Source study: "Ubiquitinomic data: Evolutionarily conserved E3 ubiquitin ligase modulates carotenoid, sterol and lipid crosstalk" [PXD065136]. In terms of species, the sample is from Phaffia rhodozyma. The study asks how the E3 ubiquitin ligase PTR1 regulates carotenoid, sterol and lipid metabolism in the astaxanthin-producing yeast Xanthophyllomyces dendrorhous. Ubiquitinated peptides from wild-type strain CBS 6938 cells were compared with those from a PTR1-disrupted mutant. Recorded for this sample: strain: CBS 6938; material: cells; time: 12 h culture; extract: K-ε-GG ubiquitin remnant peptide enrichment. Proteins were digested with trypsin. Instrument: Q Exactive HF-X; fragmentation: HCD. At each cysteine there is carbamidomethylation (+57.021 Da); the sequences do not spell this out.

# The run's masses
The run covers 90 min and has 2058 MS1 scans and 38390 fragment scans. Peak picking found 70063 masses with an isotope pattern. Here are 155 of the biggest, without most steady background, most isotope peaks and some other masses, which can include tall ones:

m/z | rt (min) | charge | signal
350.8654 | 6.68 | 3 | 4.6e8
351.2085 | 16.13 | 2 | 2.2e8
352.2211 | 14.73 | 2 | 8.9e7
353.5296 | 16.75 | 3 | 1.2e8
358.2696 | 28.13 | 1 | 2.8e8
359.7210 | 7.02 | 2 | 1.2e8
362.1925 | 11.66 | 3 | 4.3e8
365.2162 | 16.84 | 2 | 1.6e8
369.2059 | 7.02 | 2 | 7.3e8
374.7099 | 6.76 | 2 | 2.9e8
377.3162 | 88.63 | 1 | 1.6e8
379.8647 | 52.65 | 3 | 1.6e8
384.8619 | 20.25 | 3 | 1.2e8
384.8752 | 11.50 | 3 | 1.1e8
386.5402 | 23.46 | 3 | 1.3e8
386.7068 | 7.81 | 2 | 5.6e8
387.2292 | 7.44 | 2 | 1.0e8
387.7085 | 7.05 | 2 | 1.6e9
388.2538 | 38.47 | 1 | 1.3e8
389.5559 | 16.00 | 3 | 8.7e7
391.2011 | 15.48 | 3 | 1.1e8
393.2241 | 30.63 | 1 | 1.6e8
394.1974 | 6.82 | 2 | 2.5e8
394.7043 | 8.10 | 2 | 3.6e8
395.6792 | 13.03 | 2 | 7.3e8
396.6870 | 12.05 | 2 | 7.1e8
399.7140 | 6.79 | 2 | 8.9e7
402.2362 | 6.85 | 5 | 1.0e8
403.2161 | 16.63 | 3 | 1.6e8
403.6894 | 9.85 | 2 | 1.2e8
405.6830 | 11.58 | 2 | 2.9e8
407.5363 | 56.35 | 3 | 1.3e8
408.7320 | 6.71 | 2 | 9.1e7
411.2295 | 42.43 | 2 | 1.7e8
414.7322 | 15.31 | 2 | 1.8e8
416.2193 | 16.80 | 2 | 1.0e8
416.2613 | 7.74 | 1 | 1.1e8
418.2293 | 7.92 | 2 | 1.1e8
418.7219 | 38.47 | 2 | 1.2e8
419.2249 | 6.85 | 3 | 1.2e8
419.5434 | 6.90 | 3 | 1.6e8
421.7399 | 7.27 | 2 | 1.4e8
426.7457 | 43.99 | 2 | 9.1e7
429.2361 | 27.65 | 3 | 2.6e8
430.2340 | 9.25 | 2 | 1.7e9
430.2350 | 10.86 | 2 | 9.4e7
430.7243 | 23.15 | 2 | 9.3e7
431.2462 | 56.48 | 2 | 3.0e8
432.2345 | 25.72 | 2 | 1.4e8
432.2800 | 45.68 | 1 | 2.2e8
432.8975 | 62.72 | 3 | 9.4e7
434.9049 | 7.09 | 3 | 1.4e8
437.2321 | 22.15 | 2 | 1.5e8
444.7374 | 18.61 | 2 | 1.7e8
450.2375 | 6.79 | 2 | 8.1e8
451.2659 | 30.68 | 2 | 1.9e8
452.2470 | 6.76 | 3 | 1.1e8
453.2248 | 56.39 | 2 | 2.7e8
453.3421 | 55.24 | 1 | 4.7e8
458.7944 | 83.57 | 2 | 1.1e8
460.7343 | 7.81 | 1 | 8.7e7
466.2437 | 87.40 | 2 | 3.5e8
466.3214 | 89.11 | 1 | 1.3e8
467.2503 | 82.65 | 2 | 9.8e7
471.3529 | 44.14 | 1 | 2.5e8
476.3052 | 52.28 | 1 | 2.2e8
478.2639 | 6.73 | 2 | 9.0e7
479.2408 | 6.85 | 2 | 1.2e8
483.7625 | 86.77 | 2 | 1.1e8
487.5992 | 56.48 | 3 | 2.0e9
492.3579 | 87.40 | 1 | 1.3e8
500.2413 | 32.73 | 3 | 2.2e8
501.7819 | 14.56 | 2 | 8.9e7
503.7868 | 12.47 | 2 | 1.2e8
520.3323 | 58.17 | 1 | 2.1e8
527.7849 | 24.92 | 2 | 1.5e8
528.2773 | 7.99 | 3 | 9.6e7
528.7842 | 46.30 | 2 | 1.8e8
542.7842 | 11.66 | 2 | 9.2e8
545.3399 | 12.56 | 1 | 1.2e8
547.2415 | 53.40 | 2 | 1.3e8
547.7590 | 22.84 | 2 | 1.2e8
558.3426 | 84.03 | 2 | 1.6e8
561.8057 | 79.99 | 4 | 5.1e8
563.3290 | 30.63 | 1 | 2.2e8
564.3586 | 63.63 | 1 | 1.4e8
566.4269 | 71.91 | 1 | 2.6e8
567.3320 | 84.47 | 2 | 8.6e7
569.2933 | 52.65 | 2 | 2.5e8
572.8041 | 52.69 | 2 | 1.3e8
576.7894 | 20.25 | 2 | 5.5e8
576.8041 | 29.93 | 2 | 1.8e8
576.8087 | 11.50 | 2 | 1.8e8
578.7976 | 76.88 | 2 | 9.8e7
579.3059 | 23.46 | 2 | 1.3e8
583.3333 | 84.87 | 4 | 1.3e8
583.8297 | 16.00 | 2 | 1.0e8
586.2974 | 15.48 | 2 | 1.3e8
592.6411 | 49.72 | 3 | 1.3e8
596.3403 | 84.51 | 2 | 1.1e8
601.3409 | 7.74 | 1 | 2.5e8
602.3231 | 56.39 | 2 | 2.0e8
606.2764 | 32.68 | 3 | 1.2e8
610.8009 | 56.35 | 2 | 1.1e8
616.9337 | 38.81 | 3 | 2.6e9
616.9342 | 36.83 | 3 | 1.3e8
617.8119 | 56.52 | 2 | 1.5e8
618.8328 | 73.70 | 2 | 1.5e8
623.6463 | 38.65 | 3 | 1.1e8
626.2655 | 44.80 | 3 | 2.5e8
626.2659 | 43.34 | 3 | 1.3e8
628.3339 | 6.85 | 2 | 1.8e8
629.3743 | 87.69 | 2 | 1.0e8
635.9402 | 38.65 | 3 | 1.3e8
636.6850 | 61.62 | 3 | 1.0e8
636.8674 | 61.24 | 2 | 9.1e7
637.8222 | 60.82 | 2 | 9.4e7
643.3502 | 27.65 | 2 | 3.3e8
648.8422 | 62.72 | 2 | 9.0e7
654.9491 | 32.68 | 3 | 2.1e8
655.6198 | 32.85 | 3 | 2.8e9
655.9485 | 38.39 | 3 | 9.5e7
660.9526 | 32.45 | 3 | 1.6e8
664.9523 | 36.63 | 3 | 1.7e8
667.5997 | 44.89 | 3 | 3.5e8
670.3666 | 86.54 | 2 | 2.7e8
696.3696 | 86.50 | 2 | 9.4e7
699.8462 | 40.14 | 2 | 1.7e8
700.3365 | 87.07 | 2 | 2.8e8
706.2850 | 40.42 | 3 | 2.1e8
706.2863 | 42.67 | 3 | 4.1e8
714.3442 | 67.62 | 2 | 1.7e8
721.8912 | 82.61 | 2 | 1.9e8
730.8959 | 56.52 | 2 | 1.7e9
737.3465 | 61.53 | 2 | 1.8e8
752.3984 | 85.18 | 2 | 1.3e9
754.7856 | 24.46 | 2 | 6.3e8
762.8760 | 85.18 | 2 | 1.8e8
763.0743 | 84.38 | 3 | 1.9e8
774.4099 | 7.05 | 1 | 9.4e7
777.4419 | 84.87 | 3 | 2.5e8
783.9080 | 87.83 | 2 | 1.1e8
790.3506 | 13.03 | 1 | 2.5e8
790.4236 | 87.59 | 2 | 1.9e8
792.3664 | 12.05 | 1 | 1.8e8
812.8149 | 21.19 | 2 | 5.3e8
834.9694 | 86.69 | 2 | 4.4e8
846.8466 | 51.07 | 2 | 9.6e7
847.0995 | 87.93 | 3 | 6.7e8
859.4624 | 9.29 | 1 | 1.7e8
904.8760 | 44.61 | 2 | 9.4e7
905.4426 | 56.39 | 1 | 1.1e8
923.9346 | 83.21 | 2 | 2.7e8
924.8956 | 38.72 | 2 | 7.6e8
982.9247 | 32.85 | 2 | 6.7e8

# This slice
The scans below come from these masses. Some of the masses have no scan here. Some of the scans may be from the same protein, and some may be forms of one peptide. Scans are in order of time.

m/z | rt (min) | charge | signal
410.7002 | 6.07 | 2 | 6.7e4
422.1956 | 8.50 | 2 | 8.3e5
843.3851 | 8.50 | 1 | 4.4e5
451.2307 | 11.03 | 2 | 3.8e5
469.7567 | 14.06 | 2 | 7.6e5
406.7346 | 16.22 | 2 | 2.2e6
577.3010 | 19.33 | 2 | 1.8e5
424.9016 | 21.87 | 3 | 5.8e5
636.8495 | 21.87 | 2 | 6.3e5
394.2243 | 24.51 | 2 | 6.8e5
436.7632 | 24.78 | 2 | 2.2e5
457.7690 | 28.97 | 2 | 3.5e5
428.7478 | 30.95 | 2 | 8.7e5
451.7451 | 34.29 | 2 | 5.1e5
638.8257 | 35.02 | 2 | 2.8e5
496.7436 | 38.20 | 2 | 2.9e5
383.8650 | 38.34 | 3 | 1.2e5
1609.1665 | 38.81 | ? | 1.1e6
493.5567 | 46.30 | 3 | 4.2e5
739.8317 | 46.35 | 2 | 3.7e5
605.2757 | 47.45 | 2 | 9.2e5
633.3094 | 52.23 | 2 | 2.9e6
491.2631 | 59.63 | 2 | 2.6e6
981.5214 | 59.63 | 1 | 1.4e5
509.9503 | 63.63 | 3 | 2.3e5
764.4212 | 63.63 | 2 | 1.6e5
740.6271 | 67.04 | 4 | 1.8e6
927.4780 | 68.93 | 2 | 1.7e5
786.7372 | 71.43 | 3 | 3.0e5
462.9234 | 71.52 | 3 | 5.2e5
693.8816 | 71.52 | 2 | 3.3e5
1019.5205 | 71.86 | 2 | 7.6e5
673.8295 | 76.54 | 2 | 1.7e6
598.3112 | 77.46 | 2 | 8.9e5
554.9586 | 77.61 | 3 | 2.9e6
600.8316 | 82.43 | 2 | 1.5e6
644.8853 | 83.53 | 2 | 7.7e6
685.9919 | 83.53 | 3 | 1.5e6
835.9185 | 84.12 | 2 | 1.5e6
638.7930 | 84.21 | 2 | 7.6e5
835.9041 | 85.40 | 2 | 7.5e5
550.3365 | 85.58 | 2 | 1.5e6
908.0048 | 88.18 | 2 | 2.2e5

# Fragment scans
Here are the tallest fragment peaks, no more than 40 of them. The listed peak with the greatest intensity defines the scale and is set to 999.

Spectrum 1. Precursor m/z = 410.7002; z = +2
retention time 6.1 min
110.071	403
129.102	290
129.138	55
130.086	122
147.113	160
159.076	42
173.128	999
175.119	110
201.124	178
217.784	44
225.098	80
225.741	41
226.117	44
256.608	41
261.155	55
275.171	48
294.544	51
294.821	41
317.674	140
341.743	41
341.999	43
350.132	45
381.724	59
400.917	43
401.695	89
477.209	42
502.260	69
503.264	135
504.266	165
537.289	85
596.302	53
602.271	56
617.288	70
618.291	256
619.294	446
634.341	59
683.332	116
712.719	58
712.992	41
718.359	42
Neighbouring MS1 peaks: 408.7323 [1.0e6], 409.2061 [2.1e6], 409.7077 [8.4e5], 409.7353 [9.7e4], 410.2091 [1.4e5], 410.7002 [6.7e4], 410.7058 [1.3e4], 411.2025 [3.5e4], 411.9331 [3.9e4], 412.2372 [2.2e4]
Best hit: HSSSFGAK
Estimated confidence: 0.98
Other candidates: none
Protein: RNA helicase (A0A0F7SHW0, Phaffia rhodozyma)
Annotated peaks: 110.071 is H immonium; 129.102 is y1-H2O; 130.086 is y1-NH3; 147.113 is y1; 201.124 is y2-NH3; 225.098 is b2; 275.171 is y3; 401.695 is precursor-H2O++; 596.302 is y6; 683.332 is y7

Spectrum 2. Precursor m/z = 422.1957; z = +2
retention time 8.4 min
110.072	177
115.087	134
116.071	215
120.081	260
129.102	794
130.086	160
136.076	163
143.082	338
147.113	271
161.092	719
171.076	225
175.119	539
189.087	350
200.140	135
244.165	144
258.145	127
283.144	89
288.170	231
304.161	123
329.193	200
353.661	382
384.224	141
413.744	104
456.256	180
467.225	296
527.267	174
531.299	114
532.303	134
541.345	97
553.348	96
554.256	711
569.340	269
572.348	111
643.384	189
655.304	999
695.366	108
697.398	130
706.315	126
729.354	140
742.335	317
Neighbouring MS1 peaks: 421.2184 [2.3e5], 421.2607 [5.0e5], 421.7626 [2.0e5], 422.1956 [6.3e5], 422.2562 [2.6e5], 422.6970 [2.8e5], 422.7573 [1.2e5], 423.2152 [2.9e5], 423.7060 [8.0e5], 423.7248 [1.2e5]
Best hit: TSTSYER
Estimated confidence: 0.99
Other candidates: none
Protein: RNA helicase (A0A0F7SHW0, Phaffia rhodozyma)
Annotated peaks: 136.076 is Y immonium; 161.092 is a2; 171.076 is b2-H2O; 175.119 is y1; 189.087 is b2; 304.161 is y2; 467.225 is y3; 554.256 is y4; 655.304 is y5; 742.335 is y6

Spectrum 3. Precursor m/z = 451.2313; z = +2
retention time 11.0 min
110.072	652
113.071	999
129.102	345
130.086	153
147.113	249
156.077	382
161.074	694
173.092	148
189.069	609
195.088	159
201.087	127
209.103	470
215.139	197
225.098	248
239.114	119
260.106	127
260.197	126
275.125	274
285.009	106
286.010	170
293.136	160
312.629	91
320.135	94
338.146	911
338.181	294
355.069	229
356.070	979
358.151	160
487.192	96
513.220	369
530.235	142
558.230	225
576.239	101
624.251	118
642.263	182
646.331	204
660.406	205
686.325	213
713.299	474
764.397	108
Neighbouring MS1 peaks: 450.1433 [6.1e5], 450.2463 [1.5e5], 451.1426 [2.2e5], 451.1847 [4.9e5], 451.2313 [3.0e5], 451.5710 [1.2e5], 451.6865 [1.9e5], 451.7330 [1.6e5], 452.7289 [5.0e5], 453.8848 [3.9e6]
Best hit: HQTSMGIK
Estimated confidence: 0.50
Other candidates: HTQSMGIK, 0.05
The order of two neighbouring residues is in doubt.
Annotated peaks, taking the likeliest candidate: 110.072 is H immonium; 129.102 is y1-H2O; 130.086 is y1-NH3; 147.113 is y1; 260.197 is y2; 312.629 is b6-H2O++; 624.251 is b6-H2O; 642.263 is b6; 764.397 is y7

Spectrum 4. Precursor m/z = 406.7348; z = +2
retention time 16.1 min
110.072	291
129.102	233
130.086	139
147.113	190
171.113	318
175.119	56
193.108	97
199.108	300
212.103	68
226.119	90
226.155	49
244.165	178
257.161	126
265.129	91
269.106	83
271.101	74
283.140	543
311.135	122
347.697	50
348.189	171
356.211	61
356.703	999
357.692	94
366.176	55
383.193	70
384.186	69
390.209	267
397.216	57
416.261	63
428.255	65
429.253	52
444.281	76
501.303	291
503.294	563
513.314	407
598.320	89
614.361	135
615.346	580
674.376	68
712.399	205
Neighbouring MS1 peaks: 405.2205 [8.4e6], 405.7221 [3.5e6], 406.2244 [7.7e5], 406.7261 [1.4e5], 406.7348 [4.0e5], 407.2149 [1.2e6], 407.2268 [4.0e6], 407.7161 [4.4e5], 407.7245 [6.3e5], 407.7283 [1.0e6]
Best hit: TPTPIQR
Estimated confidence: 0.99
Other candidates: none
Protein: RNA helicase (A0A0F7SHW0, Phaffia rhodozyma)
Annotated peaks: 171.113 is a2; 175.119 is y1; 199.108 is b2; 257.161 is y4++; 347.697 is y6-NH3++; 356.211 is y6++; 416.261 is y3; 513.314 is y4; 614.361 is y5

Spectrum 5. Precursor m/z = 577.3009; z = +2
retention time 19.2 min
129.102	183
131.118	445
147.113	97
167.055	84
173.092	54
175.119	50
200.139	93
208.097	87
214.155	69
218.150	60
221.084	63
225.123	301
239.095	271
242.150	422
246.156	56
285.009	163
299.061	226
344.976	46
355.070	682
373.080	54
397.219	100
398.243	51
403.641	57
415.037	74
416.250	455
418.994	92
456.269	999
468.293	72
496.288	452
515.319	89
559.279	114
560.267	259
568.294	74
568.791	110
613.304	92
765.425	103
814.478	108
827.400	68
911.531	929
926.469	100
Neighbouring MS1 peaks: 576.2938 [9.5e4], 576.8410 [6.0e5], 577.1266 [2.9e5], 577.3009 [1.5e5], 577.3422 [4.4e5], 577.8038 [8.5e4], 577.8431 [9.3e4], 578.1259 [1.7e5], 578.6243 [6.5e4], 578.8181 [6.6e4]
Best hit: QVVDVHTEAR
Estimated confidence: 0.90
Other candidates: none
Protein: RNA recognition motif domain (A0A0F7SIF5, Phaffia rhodozyma)
Annotated peaks: 175.119 is y1; 200.139 is a2; 246.156 is y2; 568.294 is precursor-H2O++; 568.791 is precursor-NH3++; 613.304 is y5; 827.400 is y7; 926.469 is y8

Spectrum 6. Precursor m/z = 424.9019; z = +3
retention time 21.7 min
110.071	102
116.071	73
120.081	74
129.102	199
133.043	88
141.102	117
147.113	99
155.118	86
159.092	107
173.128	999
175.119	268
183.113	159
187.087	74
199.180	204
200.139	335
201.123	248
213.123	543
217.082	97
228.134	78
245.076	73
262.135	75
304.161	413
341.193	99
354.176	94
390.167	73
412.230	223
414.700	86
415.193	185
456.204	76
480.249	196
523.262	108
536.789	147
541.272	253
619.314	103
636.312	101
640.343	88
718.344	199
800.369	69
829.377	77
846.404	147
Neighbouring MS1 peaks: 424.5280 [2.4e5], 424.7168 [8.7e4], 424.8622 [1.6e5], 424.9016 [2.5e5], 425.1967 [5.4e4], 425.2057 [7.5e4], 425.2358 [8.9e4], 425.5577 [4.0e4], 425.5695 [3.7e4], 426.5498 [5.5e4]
Best hit: TVLLQGNKDER
Estimated confidence: 0.99
Other candidates: none
Protein: Chromatin remodelling complex atpase chain (A0A0F7SQW8, Phaffia rhodozyma)
Annotated peaks: 173.128 is a2; 175.119 is y1; 183.113 is b2-H2O; 201.123 is b2; 217.082 is int(DE-CO); 245.076 is int(DE); 304.161 is y2; 414.700 is y7-H2O++; 415.193 is y7-NH3++; 480.249 is y8++; 536.789 is y9++; 718.344 is y6; 829.377 is y7-NH3; 846.404 is y7

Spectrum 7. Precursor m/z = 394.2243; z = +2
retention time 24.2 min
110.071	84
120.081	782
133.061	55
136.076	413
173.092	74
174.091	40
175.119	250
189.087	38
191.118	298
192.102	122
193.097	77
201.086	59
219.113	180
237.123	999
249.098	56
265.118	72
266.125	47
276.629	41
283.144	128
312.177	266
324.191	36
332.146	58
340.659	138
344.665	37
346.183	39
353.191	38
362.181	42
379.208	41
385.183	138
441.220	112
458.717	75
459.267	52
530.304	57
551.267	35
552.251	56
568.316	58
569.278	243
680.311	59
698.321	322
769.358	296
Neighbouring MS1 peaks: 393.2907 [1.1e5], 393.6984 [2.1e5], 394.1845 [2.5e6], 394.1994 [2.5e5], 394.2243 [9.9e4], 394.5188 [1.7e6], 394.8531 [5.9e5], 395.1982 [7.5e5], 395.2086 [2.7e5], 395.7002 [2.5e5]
Best hit: GSLALGNR
Estimated confidence: 0.80
Other candidates: none
Protein: Uncharacterized protein (A0A0F7SR74, Phaffia rhodozyma), if the peptide is right
Annotated peaks: 175.119 is y1; 346.183 is y3; 459.267 is y4; 530.304 is y5

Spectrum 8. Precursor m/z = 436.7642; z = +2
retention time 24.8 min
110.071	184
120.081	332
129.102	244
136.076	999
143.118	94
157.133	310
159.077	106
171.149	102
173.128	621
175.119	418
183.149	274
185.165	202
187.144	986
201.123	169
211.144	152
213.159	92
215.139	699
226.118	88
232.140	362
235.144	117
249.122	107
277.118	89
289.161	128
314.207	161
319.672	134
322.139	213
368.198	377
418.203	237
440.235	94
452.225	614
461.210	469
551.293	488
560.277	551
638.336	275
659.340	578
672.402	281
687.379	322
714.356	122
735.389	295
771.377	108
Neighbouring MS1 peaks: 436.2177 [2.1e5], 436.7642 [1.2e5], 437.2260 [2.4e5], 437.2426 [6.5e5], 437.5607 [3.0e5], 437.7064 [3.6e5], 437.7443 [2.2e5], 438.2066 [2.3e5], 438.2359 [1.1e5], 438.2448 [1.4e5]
Best hit: TVLLQGNK
Estimated confidence: 0.45
Other candidates: none
Protein: Chromatin remodelling complex atpase chain (A0A0F7SQW8, Phaffia rhodozyma), if the peptide is right
Annotated peaks: 129.102 is y1-H2O; 173.128 is a2; 201.123 is b2; 314.207 is b3; 672.402 is y6

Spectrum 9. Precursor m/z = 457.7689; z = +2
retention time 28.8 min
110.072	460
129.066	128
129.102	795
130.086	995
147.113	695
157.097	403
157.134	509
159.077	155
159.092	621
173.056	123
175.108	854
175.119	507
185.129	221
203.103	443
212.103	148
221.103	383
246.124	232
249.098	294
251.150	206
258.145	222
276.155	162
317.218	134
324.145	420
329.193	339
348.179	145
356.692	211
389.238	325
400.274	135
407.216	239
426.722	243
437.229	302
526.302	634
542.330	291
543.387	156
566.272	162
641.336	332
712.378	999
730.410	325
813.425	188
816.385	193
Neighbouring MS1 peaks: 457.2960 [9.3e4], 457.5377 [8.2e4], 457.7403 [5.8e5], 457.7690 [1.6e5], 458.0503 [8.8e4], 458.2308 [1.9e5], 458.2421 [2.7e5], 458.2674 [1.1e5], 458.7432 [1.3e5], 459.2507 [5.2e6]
Best hit: ALSTPIGQK
Estimated confidence: 0.90
Other candidates: none
Protein: RNA recognition motif domain (A0A0F7SIF5, Phaffia rhodozyma)
Annotated peaks: 129.102 is y1-H2O; 130.086 is y1-NH3; 147.113 is y1; 157.134 is a2; 185.129 is b2; 258.145 is y2-NH3; 542.330 is y5; 730.410 is y7
Probable co-eluting peptide: TTWHIEK, charge 2, m/z 457.74; its peaks: 203.103 is b2; 276.155 is y2; 389.238 is y3; 526.302 is y4; 712.378 is y5; 813.425 is y6

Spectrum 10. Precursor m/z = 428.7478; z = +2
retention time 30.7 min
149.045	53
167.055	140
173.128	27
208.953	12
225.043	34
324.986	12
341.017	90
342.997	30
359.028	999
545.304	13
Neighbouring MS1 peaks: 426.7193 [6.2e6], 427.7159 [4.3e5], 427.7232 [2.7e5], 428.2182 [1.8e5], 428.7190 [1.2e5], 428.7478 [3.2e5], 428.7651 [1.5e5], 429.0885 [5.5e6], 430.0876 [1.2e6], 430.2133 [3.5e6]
Best hit: TPIEIQR
Estimated confidence: 0.60
Other candidates: none
Protein: Chromatin remodelling complex atpase chain (A0A0F7SQW8, Phaffia rhodozyma), if the peptide is right
Annotated peaks: 545.304 is y4

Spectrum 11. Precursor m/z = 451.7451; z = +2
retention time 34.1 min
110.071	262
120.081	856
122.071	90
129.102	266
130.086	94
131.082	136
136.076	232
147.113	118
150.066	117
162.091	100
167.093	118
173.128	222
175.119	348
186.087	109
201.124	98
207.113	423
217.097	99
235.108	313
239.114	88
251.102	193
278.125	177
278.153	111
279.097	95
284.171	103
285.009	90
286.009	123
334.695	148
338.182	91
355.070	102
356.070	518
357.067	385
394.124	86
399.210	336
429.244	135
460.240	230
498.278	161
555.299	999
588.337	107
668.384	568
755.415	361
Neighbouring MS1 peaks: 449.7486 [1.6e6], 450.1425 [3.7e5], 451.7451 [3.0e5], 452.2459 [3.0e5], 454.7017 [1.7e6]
Best hit: FSLGVSHR
Estimated confidence: 0.99
Other candidates: none
Protein: Pre-mRNA-processing protein 45 (A0A0F7SJZ5, Phaffia rhodozyma)
Annotated peaks: 110.071 is H immonium; 120.081 is F immonium; 173.128 is int(SL-CO); 175.119 is y1; 201.124 is int(SL); 207.113 is a2; 217.097 is b2-H2O; 235.108 is b2; 278.153 is y5++; 334.695 is y6++; 399.210 is y3; 498.278 is y4; 555.299 is y5; 668.384 is y6; 755.415 is y7

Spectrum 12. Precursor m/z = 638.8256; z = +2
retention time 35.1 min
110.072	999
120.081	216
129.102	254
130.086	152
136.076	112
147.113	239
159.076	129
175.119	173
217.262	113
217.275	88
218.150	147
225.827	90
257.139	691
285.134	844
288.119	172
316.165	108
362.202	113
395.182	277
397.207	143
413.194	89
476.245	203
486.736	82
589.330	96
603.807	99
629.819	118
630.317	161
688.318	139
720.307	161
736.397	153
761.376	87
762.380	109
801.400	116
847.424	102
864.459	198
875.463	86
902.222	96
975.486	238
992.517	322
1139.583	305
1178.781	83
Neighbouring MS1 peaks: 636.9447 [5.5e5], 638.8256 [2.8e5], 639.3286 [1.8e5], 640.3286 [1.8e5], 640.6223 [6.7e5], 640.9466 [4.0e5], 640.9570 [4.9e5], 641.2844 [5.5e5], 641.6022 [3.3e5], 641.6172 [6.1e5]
Best hit: HFQQFINGSAK
Estimated confidence: 0.99
Other candidates: none
Protein: Chromatin remodelling complex atpase chain (A0A0F7SQW8, Phaffia rhodozyma)
Annotated peaks: 110.072 is H immonium; 120.081 is F immonium; 129.102 is y1-H2O; 130.086 is y1-NH3; 147.113 is y1; 159.076 is int(SA); 218.150 is y2; 257.139 is a2; 285.134 is b2; 362.202 is y4; 395.182 is b3-H2O; 413.194 is b3; 476.245 is y5; 486.736 is b8++; 589.330 is y6; 629.819 is precursor-H2O++; 630.317 is precursor-NH3++; 688.318 is b5; 736.397 is y7; 801.400 is b6; 847.424 is y8-NH3; 864.459 is y8; 975.486 is y9-NH3; 992.517 is y9; 1139.583 is y10

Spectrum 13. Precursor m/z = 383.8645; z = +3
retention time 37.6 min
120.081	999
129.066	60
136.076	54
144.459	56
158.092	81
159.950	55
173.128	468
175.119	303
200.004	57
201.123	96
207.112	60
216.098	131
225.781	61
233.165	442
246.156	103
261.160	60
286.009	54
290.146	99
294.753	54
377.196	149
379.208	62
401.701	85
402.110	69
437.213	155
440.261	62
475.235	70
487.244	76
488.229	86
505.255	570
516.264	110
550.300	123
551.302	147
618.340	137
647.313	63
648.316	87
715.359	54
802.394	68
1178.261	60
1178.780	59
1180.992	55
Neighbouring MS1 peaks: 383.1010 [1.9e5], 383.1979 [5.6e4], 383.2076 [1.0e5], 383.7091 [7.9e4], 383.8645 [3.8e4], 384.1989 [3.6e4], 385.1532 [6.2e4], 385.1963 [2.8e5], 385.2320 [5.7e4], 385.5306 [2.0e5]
Best hit: TVFSAQHGFR
Estimated confidence: 0.99
Other candidates: none
Protein: LIM-domain binding protein/SEUSS (A0A0F7SY18, Phaffia rhodozyma)
Annotated peaks: 120.081 is F immonium; 158.092 is y1-NH3; 173.128 is a2; 175.119 is y1; 201.123 is b2; 379.208 is y3; 401.701 is y7++; 475.235 is y8++; 516.264 is y4; 715.359 is y6; 802.394 is y7

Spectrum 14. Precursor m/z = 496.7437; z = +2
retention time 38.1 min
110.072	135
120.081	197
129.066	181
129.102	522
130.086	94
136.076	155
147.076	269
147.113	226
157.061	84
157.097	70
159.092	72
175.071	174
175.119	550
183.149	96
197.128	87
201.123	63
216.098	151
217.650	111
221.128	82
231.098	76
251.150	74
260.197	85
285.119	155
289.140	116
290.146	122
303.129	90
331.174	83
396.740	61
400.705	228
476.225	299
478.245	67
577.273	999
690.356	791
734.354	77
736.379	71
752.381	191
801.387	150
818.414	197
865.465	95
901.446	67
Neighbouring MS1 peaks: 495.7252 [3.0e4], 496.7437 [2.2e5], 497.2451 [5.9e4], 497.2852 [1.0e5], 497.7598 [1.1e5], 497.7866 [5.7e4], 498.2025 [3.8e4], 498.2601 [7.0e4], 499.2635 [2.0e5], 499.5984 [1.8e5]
Best hit: SSQITWDR
Estimated confidence: 0.99
Other candidates: none
Protein: RNA helicase (A0A0F7SHW0, Phaffia rhodozyma)
Annotated peaks: 147.076 is a2; 157.061 is b2-H2O; 159.092 is W immonium; 175.071 is b2; 175.119 is y1; 216.098 is int(SQ); 285.119 is b3-H2O; 289.140 is y4++; 290.146 is y2; 303.129 is b3; 400.705 is y6-H2O++; 476.225 is y3; 577.273 is y4; 690.356 is y5; 801.387 is y6-NH3; 818.414 is y6

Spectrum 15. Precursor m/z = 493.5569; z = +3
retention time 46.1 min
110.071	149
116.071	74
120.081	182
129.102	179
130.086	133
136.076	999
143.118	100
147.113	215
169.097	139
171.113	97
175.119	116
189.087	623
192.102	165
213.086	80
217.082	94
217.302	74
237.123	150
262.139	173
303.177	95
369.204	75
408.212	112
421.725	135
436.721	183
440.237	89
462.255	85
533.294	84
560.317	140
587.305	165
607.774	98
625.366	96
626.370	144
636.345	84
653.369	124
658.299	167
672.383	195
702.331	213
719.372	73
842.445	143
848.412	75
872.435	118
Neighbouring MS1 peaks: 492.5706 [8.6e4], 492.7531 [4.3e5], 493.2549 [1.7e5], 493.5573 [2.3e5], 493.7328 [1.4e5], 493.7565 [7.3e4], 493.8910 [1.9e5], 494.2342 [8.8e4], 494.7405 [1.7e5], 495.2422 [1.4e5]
Best hit: YTNDHEWASLDK
Estimated confidence: 0.99
Other candidates: none
Protein: Glycine cleavage system H protein (A0A0F7SWC3, Phaffia rhodozyma)
Annotated peaks: 110.071 is H immonium; 129.102 is y1-H2O; 130.086 is y1-NH3; 136.076 is Y immonium; 147.113 is y1; 237.123 is a2; 262.139 is y2; 462.255 is y4; 533.294 is y5; 607.774 is y10++; 658.299 is y11++; 719.372 is y6; 848.412 is y7

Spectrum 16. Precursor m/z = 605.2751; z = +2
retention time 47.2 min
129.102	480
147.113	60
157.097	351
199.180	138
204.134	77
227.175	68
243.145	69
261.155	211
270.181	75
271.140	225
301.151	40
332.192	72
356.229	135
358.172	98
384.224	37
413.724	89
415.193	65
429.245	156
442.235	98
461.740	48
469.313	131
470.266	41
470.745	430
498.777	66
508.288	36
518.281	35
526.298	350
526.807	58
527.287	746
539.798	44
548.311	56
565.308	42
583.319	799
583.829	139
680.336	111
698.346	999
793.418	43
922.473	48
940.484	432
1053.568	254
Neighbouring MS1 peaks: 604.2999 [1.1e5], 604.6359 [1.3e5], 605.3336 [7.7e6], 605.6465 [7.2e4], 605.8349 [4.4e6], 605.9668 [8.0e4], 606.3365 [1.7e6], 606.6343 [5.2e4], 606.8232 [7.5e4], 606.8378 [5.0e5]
Best hit: TNYSVDGYYK
Estimated confidence: 0.60
Other candidates: none
Protein: Chromatin remodelling complex atpase chain (A0A0F7SQW8, Phaffia rhodozyma), if the peptide is right
Annotated peaks: 129.102 is y1-H2O; 147.113 is y1

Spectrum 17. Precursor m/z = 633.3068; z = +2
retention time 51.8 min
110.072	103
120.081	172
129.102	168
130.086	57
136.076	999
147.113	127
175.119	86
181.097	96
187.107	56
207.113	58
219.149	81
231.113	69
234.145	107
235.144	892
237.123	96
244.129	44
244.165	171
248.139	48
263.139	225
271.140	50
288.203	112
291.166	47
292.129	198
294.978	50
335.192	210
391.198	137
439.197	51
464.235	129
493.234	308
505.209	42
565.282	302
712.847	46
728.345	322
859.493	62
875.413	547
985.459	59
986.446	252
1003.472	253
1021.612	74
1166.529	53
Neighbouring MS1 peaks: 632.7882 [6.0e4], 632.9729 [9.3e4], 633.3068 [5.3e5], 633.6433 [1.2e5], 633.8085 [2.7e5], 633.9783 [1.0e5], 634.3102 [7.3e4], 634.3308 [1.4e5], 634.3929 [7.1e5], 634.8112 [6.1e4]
Best hit: VYQFYTETSK
Estimated confidence: 0.99
Other candidates: none
Protein: RNA recognition motif domain (A0A0F7SIF5, Phaffia rhodozyma)
Annotated peaks: 120.081 is F immonium; 129.102 is y1-H2O; 130.086 is y1-NH3; 136.076 is Y immonium; 147.113 is y1; 234.145 is y2; 235.144 is a2; 263.139 is b2; 292.129 is int(YQ); 335.192 is y3; 391.198 is b3; 439.197 is int(YQF); 464.235 is y4; 493.234 is y8-H2O++; 565.282 is y5; 728.345 is y6; 875.413 is y7; 985.459 is y8-H2O; 986.446 is y8-NH3; 1003.472 is y8; 1166.529 is y9

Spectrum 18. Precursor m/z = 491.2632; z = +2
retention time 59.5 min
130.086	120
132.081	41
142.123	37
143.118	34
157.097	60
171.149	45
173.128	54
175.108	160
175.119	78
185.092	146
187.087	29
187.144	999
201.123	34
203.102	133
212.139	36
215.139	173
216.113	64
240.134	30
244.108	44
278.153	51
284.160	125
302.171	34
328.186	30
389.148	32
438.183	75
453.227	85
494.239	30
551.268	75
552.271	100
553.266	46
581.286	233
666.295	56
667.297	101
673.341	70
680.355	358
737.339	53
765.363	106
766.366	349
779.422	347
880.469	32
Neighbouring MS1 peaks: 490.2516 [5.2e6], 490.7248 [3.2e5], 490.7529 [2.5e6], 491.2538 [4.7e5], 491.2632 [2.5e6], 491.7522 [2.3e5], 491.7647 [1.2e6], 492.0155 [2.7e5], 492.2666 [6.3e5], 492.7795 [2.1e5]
Best hit: TTVVQFMR
Estimated confidence: 0.99
Other candidates: none
Protein: Uncharacterized protein (A0A0F7SR74, Phaffia rhodozyma)
Annotated peaks: 175.108 is a2; 175.119 is y1; 185.092 is b2-H2O; 203.102 is b2; 284.160 is b3-H2O; 302.171 is b3; 453.227 is y3; 581.286 is y4; 680.355 is y5; 779.422 is y6; 880.469 is y7
Probable co-eluting peptide: TIVDLCMK, charge 2, m/z 490.25; its peaks: 215.139 is b2; 278.153 is y2; 438.183 is y3; 551.268 is y4; 666.295 is y5; 765.363 is y6

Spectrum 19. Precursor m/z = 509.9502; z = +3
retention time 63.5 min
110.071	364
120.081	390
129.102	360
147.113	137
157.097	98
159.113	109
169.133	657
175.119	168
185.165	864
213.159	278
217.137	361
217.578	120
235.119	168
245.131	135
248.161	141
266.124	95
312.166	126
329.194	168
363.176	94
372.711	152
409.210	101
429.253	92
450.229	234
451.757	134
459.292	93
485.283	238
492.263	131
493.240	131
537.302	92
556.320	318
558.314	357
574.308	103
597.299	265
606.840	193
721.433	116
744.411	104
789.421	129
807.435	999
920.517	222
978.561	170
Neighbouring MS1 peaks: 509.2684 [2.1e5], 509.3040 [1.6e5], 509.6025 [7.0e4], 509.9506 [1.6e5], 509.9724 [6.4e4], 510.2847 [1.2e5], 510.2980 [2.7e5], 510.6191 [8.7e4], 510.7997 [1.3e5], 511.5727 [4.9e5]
Best hit: LMAPHQTLVFAATK
Estimated confidence: 0.99
Other candidates: none
Protein: RNA helicase (A0A0F7SHW0, Phaffia rhodozyma)
Annotated peaks: 110.071 is H immonium; 120.081 is F immonium; 129.102 is y1-H2O; 147.113 is y1; 217.137 is a2; 245.131 is b2; 248.161 is y2; 363.176 is int(PHQ); 537.302 is y5; 558.314 is y10++; 606.840 is y11++; 978.561 is y9
Probable co-eluting peptide: SVLHHVALLAGVPGR, charge 3, m/z 509.30; its peaks: 175.119 is y1; 329.194 is y3; 485.283 is y5; 556.320 is y6; 574.308 is b5; 744.411 is b7

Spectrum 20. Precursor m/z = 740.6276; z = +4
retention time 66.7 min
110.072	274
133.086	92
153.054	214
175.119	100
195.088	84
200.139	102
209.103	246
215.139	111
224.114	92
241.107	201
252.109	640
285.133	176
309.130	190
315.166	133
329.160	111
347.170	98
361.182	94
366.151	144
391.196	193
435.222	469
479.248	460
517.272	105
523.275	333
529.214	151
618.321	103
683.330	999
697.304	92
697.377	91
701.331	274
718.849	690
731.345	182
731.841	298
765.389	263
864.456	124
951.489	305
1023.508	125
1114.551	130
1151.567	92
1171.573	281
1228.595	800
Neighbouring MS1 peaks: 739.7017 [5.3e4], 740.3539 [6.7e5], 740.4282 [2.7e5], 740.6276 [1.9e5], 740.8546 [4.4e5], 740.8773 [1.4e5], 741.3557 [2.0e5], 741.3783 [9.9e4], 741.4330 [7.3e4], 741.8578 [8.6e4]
Best hit: ISNITLTPGHDGTQSATIQFEKESAAK(gg) isolated at M+1
Estimated confidence: 0.40
Other candidates: ISNITLTPGHDGTQSATIQFEK(gg)ESAAK isolated at M+1, 0.20
Same sequence; the site is what is uncertain.
Protein: RNA recognition motif domain (A0A0F7SIF5, Phaffia rhodozyma), if the peptide is right
Annotated peaks, taking the likeliest candidate: 110.072 is H immonium; 315.166 is b3; 1023.508 is y8; 1151.567 is y9

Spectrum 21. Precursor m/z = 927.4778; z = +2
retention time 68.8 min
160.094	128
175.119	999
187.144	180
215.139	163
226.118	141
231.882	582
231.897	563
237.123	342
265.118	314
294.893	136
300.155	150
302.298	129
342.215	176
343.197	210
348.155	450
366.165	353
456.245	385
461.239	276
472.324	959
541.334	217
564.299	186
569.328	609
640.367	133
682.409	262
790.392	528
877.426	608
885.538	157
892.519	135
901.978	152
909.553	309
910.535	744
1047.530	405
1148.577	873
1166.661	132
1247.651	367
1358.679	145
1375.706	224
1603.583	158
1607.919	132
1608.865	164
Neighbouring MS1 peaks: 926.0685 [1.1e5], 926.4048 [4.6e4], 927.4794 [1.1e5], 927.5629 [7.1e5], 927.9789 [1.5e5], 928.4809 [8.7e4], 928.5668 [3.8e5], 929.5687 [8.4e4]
Best hit: TYTIQVTGISPESTQTK
Estimated confidence: 0.99
Other candidates: none
Protein: RNA recognition motif domain (A0A0F7SIF5, Phaffia rhodozyma)
Annotated peaks: 237.123 is a2; 265.118 is b2; 343.197 is int(TIQ); 348.155 is b3-H2O; 366.165 is b3; 461.239 is b4-H2O; 564.299 is y5; 790.392 is y7; 877.426 is y8; 1047.530 is y10; 1148.577 is y11; 1247.651 is y12; 1358.679 is y13-NH3; 1375.706 is y13

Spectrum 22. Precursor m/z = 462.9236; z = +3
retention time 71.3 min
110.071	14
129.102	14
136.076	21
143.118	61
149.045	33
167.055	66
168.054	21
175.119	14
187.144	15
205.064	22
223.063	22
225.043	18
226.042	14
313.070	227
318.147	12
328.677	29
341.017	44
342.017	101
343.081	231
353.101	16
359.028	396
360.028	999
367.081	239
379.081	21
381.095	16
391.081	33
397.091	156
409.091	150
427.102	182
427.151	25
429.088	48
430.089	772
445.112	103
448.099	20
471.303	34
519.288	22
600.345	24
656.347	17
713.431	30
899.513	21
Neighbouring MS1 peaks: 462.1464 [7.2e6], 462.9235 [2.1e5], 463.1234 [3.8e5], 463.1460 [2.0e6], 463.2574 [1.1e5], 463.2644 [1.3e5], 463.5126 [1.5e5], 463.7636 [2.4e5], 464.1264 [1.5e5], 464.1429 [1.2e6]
Best hit: GIGM(ox)LWIEPAKR
Estimated confidence: 0.90
Other candidates: none
Protein: Chromatin remodelling complex atpase chain (A0A0F7SQW8, Phaffia rhodozyma)
Annotated peaks: 143.118 is a2; 175.119 is y1; 471.303 is y4; 600.345 is y5; 713.431 is y6; 899.513 is y7

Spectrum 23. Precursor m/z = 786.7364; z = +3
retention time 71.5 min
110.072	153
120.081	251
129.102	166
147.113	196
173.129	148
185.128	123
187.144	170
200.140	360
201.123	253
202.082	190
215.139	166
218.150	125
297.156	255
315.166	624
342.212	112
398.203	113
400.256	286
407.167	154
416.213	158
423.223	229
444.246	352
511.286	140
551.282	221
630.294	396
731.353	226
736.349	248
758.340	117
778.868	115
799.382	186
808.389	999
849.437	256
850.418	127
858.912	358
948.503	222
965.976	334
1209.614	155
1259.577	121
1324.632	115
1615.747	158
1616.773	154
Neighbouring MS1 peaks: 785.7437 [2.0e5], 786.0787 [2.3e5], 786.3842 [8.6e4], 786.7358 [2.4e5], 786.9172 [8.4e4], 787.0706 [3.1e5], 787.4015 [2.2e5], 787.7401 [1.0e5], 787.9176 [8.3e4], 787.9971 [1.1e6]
Best hit: ISNITLTPGHDGTQSATIQFEK
Estimated confidence: 0.99
Other candidates: none
Protein: RNA recognition motif domain (A0A0F7SIF5, Phaffia rhodozyma)
Annotated peaks: 110.072 is H immonium; 120.081 is F immonium; 129.102 is y1-H2O; 147.113 is y1; 173.129 is a2; 187.144 is int(IT-CO); 201.123 is b2; 202.082 is int(SN); 215.139 is int(IT); 297.156 is b3-H2O; 315.166 is b3; 407.167 is int(PGHD); 416.213 is int(SNIT); 423.223 is y3; 511.286 is b5-H2O; 551.282 is y4; 731.353 is y13++; 799.382 is y15-H2O++; 808.389 is y15++; 858.912 is y16++; 965.976 is y18++; 1209.614 is y11; 1324.632 is y12

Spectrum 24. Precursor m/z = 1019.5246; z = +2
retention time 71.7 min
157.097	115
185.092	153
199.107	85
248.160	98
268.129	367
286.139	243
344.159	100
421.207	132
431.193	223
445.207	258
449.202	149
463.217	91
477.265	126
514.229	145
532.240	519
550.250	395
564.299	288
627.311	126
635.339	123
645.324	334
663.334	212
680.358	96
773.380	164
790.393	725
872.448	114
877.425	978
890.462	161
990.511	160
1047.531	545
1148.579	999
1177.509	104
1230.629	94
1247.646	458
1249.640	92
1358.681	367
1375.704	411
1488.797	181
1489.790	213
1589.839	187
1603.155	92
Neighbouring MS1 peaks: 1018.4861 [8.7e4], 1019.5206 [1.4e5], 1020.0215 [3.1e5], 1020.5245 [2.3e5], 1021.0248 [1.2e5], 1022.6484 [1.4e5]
Compared with scan 21, this peptide measures about 184.09 Da heavier. The peaks in common include that scan's y5, y7, y8, y10, y11, y12 and y13. Moved by the same mass: that scan's b2 to 449.202 (b4 here), b3 to 550.250 (b5 here).
Best hit: SPTYTIQVTGISPESTQTK
Estimated confidence: 0.99
Other candidates: none
Protein: RNA recognition motif domain (A0A0F7SIF5, Phaffia rhodozyma)
Annotated peaks: 157.097 is a2; 185.092 is b2; 199.107 is int(PT); 248.160 is y2; 268.129 is b3-H2O; 286.139 is b3; 421.207 is a4; 431.193 is b4-H2O; 449.202 is b4; 463.217 is int(PTYT); 477.265 is y4; 532.240 is b5-H2O; 550.250 is b5; 564.299 is y5; 635.339 is a6; 645.324 is b6-H2O; 663.334 is b6; 773.380 is b7-H2O; 790.393 is y7; 872.448 is b8-H2O; 877.425 is y8; 890.462 is b8; 990.511 is y9; 1047.531 is y10; 1148.579 is y11; 1230.629 is b12-H2O; 1247.646 is y12; 1358.681 is y13-NH3; 1375.704 is y13; 1488.797 is y14; 1489.790 is y14 isotope; 1589.839 is y15

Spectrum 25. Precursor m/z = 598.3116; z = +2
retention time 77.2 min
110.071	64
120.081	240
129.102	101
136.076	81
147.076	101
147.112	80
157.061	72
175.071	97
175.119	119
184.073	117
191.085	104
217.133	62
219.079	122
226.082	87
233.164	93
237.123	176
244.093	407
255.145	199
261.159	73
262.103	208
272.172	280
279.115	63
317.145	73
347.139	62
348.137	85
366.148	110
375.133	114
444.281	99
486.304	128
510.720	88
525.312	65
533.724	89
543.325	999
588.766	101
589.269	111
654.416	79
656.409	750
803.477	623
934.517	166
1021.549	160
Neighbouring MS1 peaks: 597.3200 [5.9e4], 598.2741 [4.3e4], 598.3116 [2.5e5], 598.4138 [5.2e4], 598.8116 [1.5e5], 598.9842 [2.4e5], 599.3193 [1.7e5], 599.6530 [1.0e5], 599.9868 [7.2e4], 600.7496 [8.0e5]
Best hit: SSSMFLGTIPR
Estimated confidence: 0.99
Other candidates: none
Protein: RNA helicase (A0A0F7SHW0, Phaffia rhodozyma)
Annotated peaks: 120.081 is F immonium; 147.076 is a2; 157.061 is b2-H2O; 175.071 is b2; 175.119 is y1; 191.085 is int(SM-CO); 219.079 is int(SM); 233.164 is int(FL-CO); 244.093 is b3-H2O; 255.145 is y2-NH3; 261.159 is int(FL); 262.103 is b3; 272.172 is y2; 279.115 is int(MF); 348.137 is int(SMF-H2O); 366.148 is int(SMF); 375.133 is b4-H2O; 486.304 is y4; 525.312 is y5-H2O; 543.325 is y5; 656.409 is y6; 803.477 is y7; 934.517 is y8; 1021.549 is y9

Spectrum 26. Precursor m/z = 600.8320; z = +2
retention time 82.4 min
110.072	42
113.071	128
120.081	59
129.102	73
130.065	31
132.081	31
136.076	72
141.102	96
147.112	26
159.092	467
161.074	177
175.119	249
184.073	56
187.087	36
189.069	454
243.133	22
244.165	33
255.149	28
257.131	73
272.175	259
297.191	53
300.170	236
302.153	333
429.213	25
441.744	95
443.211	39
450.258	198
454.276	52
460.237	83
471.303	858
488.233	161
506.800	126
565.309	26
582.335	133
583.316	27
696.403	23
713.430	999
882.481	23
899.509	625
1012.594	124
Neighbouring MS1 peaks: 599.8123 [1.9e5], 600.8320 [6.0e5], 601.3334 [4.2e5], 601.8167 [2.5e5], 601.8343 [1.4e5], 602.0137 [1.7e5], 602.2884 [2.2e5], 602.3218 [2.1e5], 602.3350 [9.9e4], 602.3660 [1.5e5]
Against scan 22, this peptide measures about 186.10 Da lighter. Recurring here: scan 22's y1, y4, y6 and y7.
Best hit: GMLWIEPAKR
Estimated confidence: 0.99
Other candidates: none
Protein: Chromatin remodelling complex atpase chain (A0A0F7SQW8, Phaffia rhodozyma)
Annotated peaks: 159.092 is W immonium; 161.074 is a2; 175.119 is y1; 189.069 is b2; 243.133 is int(IE); 272.175 is int(LW-CO); 297.191 is int(PAK); 300.170 is int(LW); 302.153 is b3; 429.213 is int(WIE); 441.744 is y7-NH3++; 450.258 is y7++; 454.276 is y4-NH3; 460.237 is a4; 471.303 is y4; 488.233 is b4; 506.800 is y8++; 582.335 is y5-H2O; 696.403 is y6-NH3; 713.430 is y6; 882.481 is y7-NH3; 899.509 is y7; 1012.594 is y8

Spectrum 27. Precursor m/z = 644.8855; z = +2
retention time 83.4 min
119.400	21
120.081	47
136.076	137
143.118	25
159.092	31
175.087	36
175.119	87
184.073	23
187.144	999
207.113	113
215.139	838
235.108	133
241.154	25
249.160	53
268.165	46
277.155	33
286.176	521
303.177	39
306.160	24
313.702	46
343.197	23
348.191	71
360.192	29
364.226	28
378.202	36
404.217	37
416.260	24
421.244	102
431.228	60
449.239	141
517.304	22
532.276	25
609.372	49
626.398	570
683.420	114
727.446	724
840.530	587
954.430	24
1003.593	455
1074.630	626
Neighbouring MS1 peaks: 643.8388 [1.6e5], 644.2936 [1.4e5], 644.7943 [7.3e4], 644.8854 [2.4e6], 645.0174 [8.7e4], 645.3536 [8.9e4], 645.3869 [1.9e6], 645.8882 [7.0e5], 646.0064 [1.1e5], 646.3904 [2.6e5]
Best hit: TLAYITPLIQR
Estimated confidence: 0.99
Other candidates: none
Protein: RNA helicase (A0A0F7SHW0, Phaffia rhodozyma)
Annotated peaks: 136.076 is Y immonium; 175.119 is y1; 187.144 is a2; 207.113 is int(AY-CO); 215.139 is b2; 235.108 is int(AY); 249.160 is int(YI-CO); 268.165 is b3-H2O; 277.155 is int(YI); 286.176 is b3; 303.177 is y2; 313.702 is y5++; 348.191 is int(LAY); 360.192 is int(YIT-H2O); 364.226 is y6++; 378.202 is int(YIT); 416.260 is y3; 421.244 is a4; 431.228 is b4-H2O; 449.239 is b4; 609.372 is y5-NH3; 626.398 is y5; 727.446 is y6; 840.530 is y7; 1003.593 is y8; 1074.630 is y9

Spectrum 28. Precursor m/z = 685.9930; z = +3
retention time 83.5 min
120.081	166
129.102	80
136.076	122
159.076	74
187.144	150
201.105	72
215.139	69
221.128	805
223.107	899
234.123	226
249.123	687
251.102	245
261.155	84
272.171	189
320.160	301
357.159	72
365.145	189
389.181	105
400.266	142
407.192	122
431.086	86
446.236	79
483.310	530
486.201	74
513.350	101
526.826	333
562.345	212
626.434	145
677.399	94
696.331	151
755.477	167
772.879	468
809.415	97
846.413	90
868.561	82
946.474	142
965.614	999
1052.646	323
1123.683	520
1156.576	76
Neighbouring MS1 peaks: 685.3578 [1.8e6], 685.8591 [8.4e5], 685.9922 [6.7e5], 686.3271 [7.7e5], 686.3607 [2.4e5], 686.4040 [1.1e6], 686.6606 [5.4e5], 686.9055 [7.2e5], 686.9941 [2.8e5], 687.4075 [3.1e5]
Best hit: SYNFPMQELHLSYGQNK
Estimated confidence: 0.99
Other candidates: none
Protein: Chromatin remodelling complex atpase chain (A0A0F7SQW8, Phaffia rhodozyma)
Annotated peaks: 120.081 is F immonium; 129.102 is y1-H2O; 136.076 is Y immonium; 223.107 is a2; 251.102 is b2; 261.155 is y2; 357.159 is int(PMQ); 365.145 is b3; 446.236 is y4; 486.201 is int(PMQE); 696.331 is y6; 772.879 is y13++; 809.415 is y7; 846.413 is y14++; 946.474 is y8

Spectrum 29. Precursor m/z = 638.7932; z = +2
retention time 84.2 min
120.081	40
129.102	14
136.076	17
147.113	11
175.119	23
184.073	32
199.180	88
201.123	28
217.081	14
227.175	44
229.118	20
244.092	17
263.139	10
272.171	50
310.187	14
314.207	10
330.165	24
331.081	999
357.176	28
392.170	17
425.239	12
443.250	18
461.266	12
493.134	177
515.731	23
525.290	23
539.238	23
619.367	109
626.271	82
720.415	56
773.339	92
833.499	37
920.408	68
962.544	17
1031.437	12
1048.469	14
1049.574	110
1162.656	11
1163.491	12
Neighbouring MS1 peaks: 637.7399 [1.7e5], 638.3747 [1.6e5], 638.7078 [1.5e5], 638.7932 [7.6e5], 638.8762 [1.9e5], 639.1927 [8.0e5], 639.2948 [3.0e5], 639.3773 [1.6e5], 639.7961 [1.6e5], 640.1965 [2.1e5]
Best hit: LDQFFSFCGR
Estimated confidence: 0.99
Other candidates: none
Protein: RNA recognition motif domain (A0A0F7SIF5, Phaffia rhodozyma)
Annotated peaks: 120.081 is F immonium; 175.119 is y1; 201.123 is a2; 229.118 is b2; 357.176 is b3; 392.170 is y3; 515.731 is y8-H2O++; 539.238 is y4; 626.271 is y5; 773.339 is y6; 920.408 is y7; 1031.437 is y8-NH3; 1048.469 is y8; 1163.491 is y9

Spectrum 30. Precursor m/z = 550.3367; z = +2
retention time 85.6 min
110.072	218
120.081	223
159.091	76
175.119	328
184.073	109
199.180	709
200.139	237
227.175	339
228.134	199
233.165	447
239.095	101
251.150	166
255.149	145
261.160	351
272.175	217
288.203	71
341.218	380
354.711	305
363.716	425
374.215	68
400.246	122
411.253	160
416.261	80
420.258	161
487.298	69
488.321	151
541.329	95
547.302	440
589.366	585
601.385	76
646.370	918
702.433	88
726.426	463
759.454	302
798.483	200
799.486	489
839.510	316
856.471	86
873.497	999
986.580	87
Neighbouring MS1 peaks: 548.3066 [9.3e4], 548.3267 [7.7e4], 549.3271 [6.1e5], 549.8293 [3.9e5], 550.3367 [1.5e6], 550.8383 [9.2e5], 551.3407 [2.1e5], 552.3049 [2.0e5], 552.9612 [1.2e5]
Best hit: LLNIVMQLR
Estimated confidence: 0.99
Other candidates: none
Protein: Chromatin remodelling complex atpase chain (A0A0F7SQW8, Phaffia rhodozyma)
Annotated peaks: 175.119 is y1; 199.180 is a2; 200.139 is int(LN-CO); 227.175 is b2; 228.134 is int(LN); 288.203 is y2; 341.218 is b3; 416.261 is y3; 541.329 is precursor-H2O++; 547.302 is y4; 646.370 is y5; 759.454 is y6; 856.471 is y7-NH3; 873.497 is y7; 986.580 is y8

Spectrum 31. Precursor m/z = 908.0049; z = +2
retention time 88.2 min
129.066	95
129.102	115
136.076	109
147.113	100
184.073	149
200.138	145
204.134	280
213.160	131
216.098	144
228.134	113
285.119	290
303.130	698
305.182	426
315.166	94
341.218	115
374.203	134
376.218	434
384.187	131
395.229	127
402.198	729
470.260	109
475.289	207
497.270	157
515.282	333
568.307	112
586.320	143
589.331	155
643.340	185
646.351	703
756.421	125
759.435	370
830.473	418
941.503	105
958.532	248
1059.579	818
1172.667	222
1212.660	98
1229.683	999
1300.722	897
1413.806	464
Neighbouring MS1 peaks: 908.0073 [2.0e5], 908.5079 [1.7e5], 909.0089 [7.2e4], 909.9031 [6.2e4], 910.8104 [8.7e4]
Best hit: SSQVLAGLTQALGNVATGK
Estimated confidence: 0.99
Other candidates: none
Protein: Uncharacterized protein (A0A0F7SR74, Phaffia rhodozyma)
Annotated peaks: 129.066 is int(AG); 129.102 is y1-H2O; 147.113 is y1; 200.138 is int(QV-CO); 204.134 is y2; 213.160 is int(VL); 216.098 is int(SQ); 228.134 is int(QV); 285.119 is b3-H2O; 303.130 is b3; 305.182 is y3; 315.166 is int(SQV); 341.218 is int(QVL); 374.203 is a4; 376.218 is y4; 384.187 is b4-H2O; 402.198 is b4; 475.289 is y5; 497.270 is b5-H2O; 515.282 is b5; 568.307 is b6-H2O; 586.320 is b6; 589.331 is y6; 643.340 is b7; 646.351 is y7; 756.421 is b8; 759.435 is y8; 830.473 is y9; 941.503 is y10-NH3; 958.532 is y10; 1059.579 is y11; 1172.667 is y12; 1212.660 is y13-NH3; 1229.683 is y13; 1300.722 is y14; 1413.806 is y15

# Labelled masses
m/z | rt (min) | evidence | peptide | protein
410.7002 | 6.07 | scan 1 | HSSSFGAK | RNA helicase (A0A0F7SHW0)
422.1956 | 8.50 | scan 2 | TSTSYER | RNA helicase (A0A0F7SHW0)
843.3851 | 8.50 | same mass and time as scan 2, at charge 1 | TSTSYER | RNA helicase (A0A0F7SHW0)
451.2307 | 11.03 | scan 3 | HQTSMGIK (uncertain) | -
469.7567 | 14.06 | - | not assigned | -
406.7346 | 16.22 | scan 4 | TPTPIQR | RNA helicase (A0A0F7SHW0)
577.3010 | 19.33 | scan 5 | QVVDVHTEAR | RNA recognition motif domain (A0A0F7SIF5)
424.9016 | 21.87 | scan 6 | TVLLQGNKDER | Chromatin remodelling complex atpase chain (A0A0F7SQW8)
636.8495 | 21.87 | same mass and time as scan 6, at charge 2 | TVLLQGNKDER | Chromatin remodelling complex atpase chain (A0A0F7SQW8)
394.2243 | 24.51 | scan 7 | GSLALGNR (uncertain) | Uncharacterized protein (A0A0F7SR74), if the peptide is right
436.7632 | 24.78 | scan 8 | TVLLQGNK (only a guess) | Chromatin remodelling complex atpase chain (A0A0F7SQW8), if the peptide is right
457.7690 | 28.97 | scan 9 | ALSTPIGQK | RNA recognition motif domain (A0A0F7SIF5)
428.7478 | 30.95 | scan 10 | TPIEIQR (uncertain) | Chromatin remodelling complex atpase chain (A0A0F7SQW8), if the peptide is right
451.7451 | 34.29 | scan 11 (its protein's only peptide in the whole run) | FSLGVSHR | Pre-mRNA-processing protein 45 (A0A0F7SJZ5) (rests on one peptide)
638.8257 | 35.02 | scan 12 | HFQQFINGSAK | Chromatin remodelling complex atpase chain (A0A0F7SQW8)
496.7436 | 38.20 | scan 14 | SSQITWDR | RNA helicase (A0A0F7SHW0)
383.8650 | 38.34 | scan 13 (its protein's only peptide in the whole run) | TVFSAQHGFR | LIM-domain binding protein/SEUSS (A0A0F7SY18) (rests on one peptide)
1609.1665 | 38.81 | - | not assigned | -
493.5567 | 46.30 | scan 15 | YTNDHEWASLDK | Glycine cleavage system H protein (A0A0F7SWC3)
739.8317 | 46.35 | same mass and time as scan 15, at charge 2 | YTNDHEWASLDK | Glycine cleavage system H protein (A0A0F7SWC3)
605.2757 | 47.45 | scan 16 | TNYSVDGYYK (uncertain) | Chromatin remodelling complex atpase chain (A0A0F7SQW8), if the peptide is right
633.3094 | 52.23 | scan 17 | VYQFYTETSK | RNA recognition motif domain (A0A0F7SIF5)
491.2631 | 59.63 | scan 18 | TTVVQFMR | Uncharacterized protein (A0A0F7SR74)
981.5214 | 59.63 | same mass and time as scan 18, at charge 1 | TTVVQFMR | Uncharacterized protein (A0A0F7SR74)
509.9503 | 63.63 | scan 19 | LMAPHQTLVFAATK | RNA helicase (A0A0F7SHW0)
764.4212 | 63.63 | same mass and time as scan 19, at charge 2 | LMAPHQTLVFAATK | RNA helicase (A0A0F7SHW0)
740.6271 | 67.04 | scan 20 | ISNITLTPGHDGTQSATIQFEKESAAK(gg) isolated at M+1 (only a guess) | RNA recognition motif domain (A0A0F7SIF5), if the peptide is right
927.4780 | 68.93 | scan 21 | TYTIQVTGISPESTQTK | RNA recognition motif domain (A0A0F7SIF5)
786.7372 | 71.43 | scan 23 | ISNITLTPGHDGTQSATIQFEK | RNA recognition motif domain (A0A0F7SIF5)
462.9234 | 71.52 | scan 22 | GIGM(ox)LWIEPAKR | Chromatin remodelling complex atpase chain (A0A0F7SQW8)
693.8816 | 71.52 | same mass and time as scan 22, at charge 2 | GIGM(ox)LWIEPAKR | Chromatin remodelling complex atpase chain (A0A0F7SQW8)
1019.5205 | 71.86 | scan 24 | SPTYTIQVTGISPESTQTK | RNA recognition motif domain (A0A0F7SIF5)
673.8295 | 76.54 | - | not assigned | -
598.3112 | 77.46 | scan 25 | SSSMFLGTIPR | RNA helicase (A0A0F7SHW0)
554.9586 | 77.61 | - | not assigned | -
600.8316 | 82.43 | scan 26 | GMLWIEPAKR | Chromatin remodelling complex atpase chain (A0A0F7SQW8)
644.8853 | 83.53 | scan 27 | TLAYITPLIQR | RNA helicase (A0A0F7SHW0)
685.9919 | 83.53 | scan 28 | SYNFPMQELHLSYGQNK | Chromatin remodelling complex atpase chain (A0A0F7SQW8)
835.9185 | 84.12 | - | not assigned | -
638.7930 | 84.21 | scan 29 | LDQFFSFCGR | RNA recognition motif domain (A0A0F7SIF5)
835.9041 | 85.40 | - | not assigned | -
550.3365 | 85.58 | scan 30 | LLNIVMQLR | Chromatin remodelling complex atpase chain (A0A0F7SQW8)
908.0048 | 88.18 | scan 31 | SSQVLAGLTQALGNVATGK | Uncharacterized protein (A0A0F7SR74)

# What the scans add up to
- Scans 1, 2, 4, 14, 19, 25 and 27: 7 peptides of RNA helicase (A0A0F7SHW0, Phaffia rhodozyma). These scans cover residues 260-266, 291-301, 306-313, 548-561, 688-698, 972-979 and 1068-1074 of its 1151 residues.
- Scans 5, 9, 17, 21, 23, 24 and 29: 7 peptides of RNA recognition motif domain (A0A0F7SIF5, Phaffia rhodozyma). These scans cover residues 2-52 and 195-223 of its 268 residues. Scan 20 may belong here too.
- Scans 6, 12, 22, 26, 28 and 30: 6 peptides of Chromatin remodelling complex atpase chain (A0A0F7SQW8, Phaffia rhodozyma). These scans cover residues 276-286, 467-475, 744-755, 876-886 and 954-970 of its 1110 residues. Scans 8, 10 and 16 may belong here too.
- Scans 18 and 31: 2 peptides of Uncharacterized protein (A0A0F7SR74, Phaffia rhodozyma). These scans cover residues 70-88 and 111-118 of its 153 residues. Scan 7 may belong here too.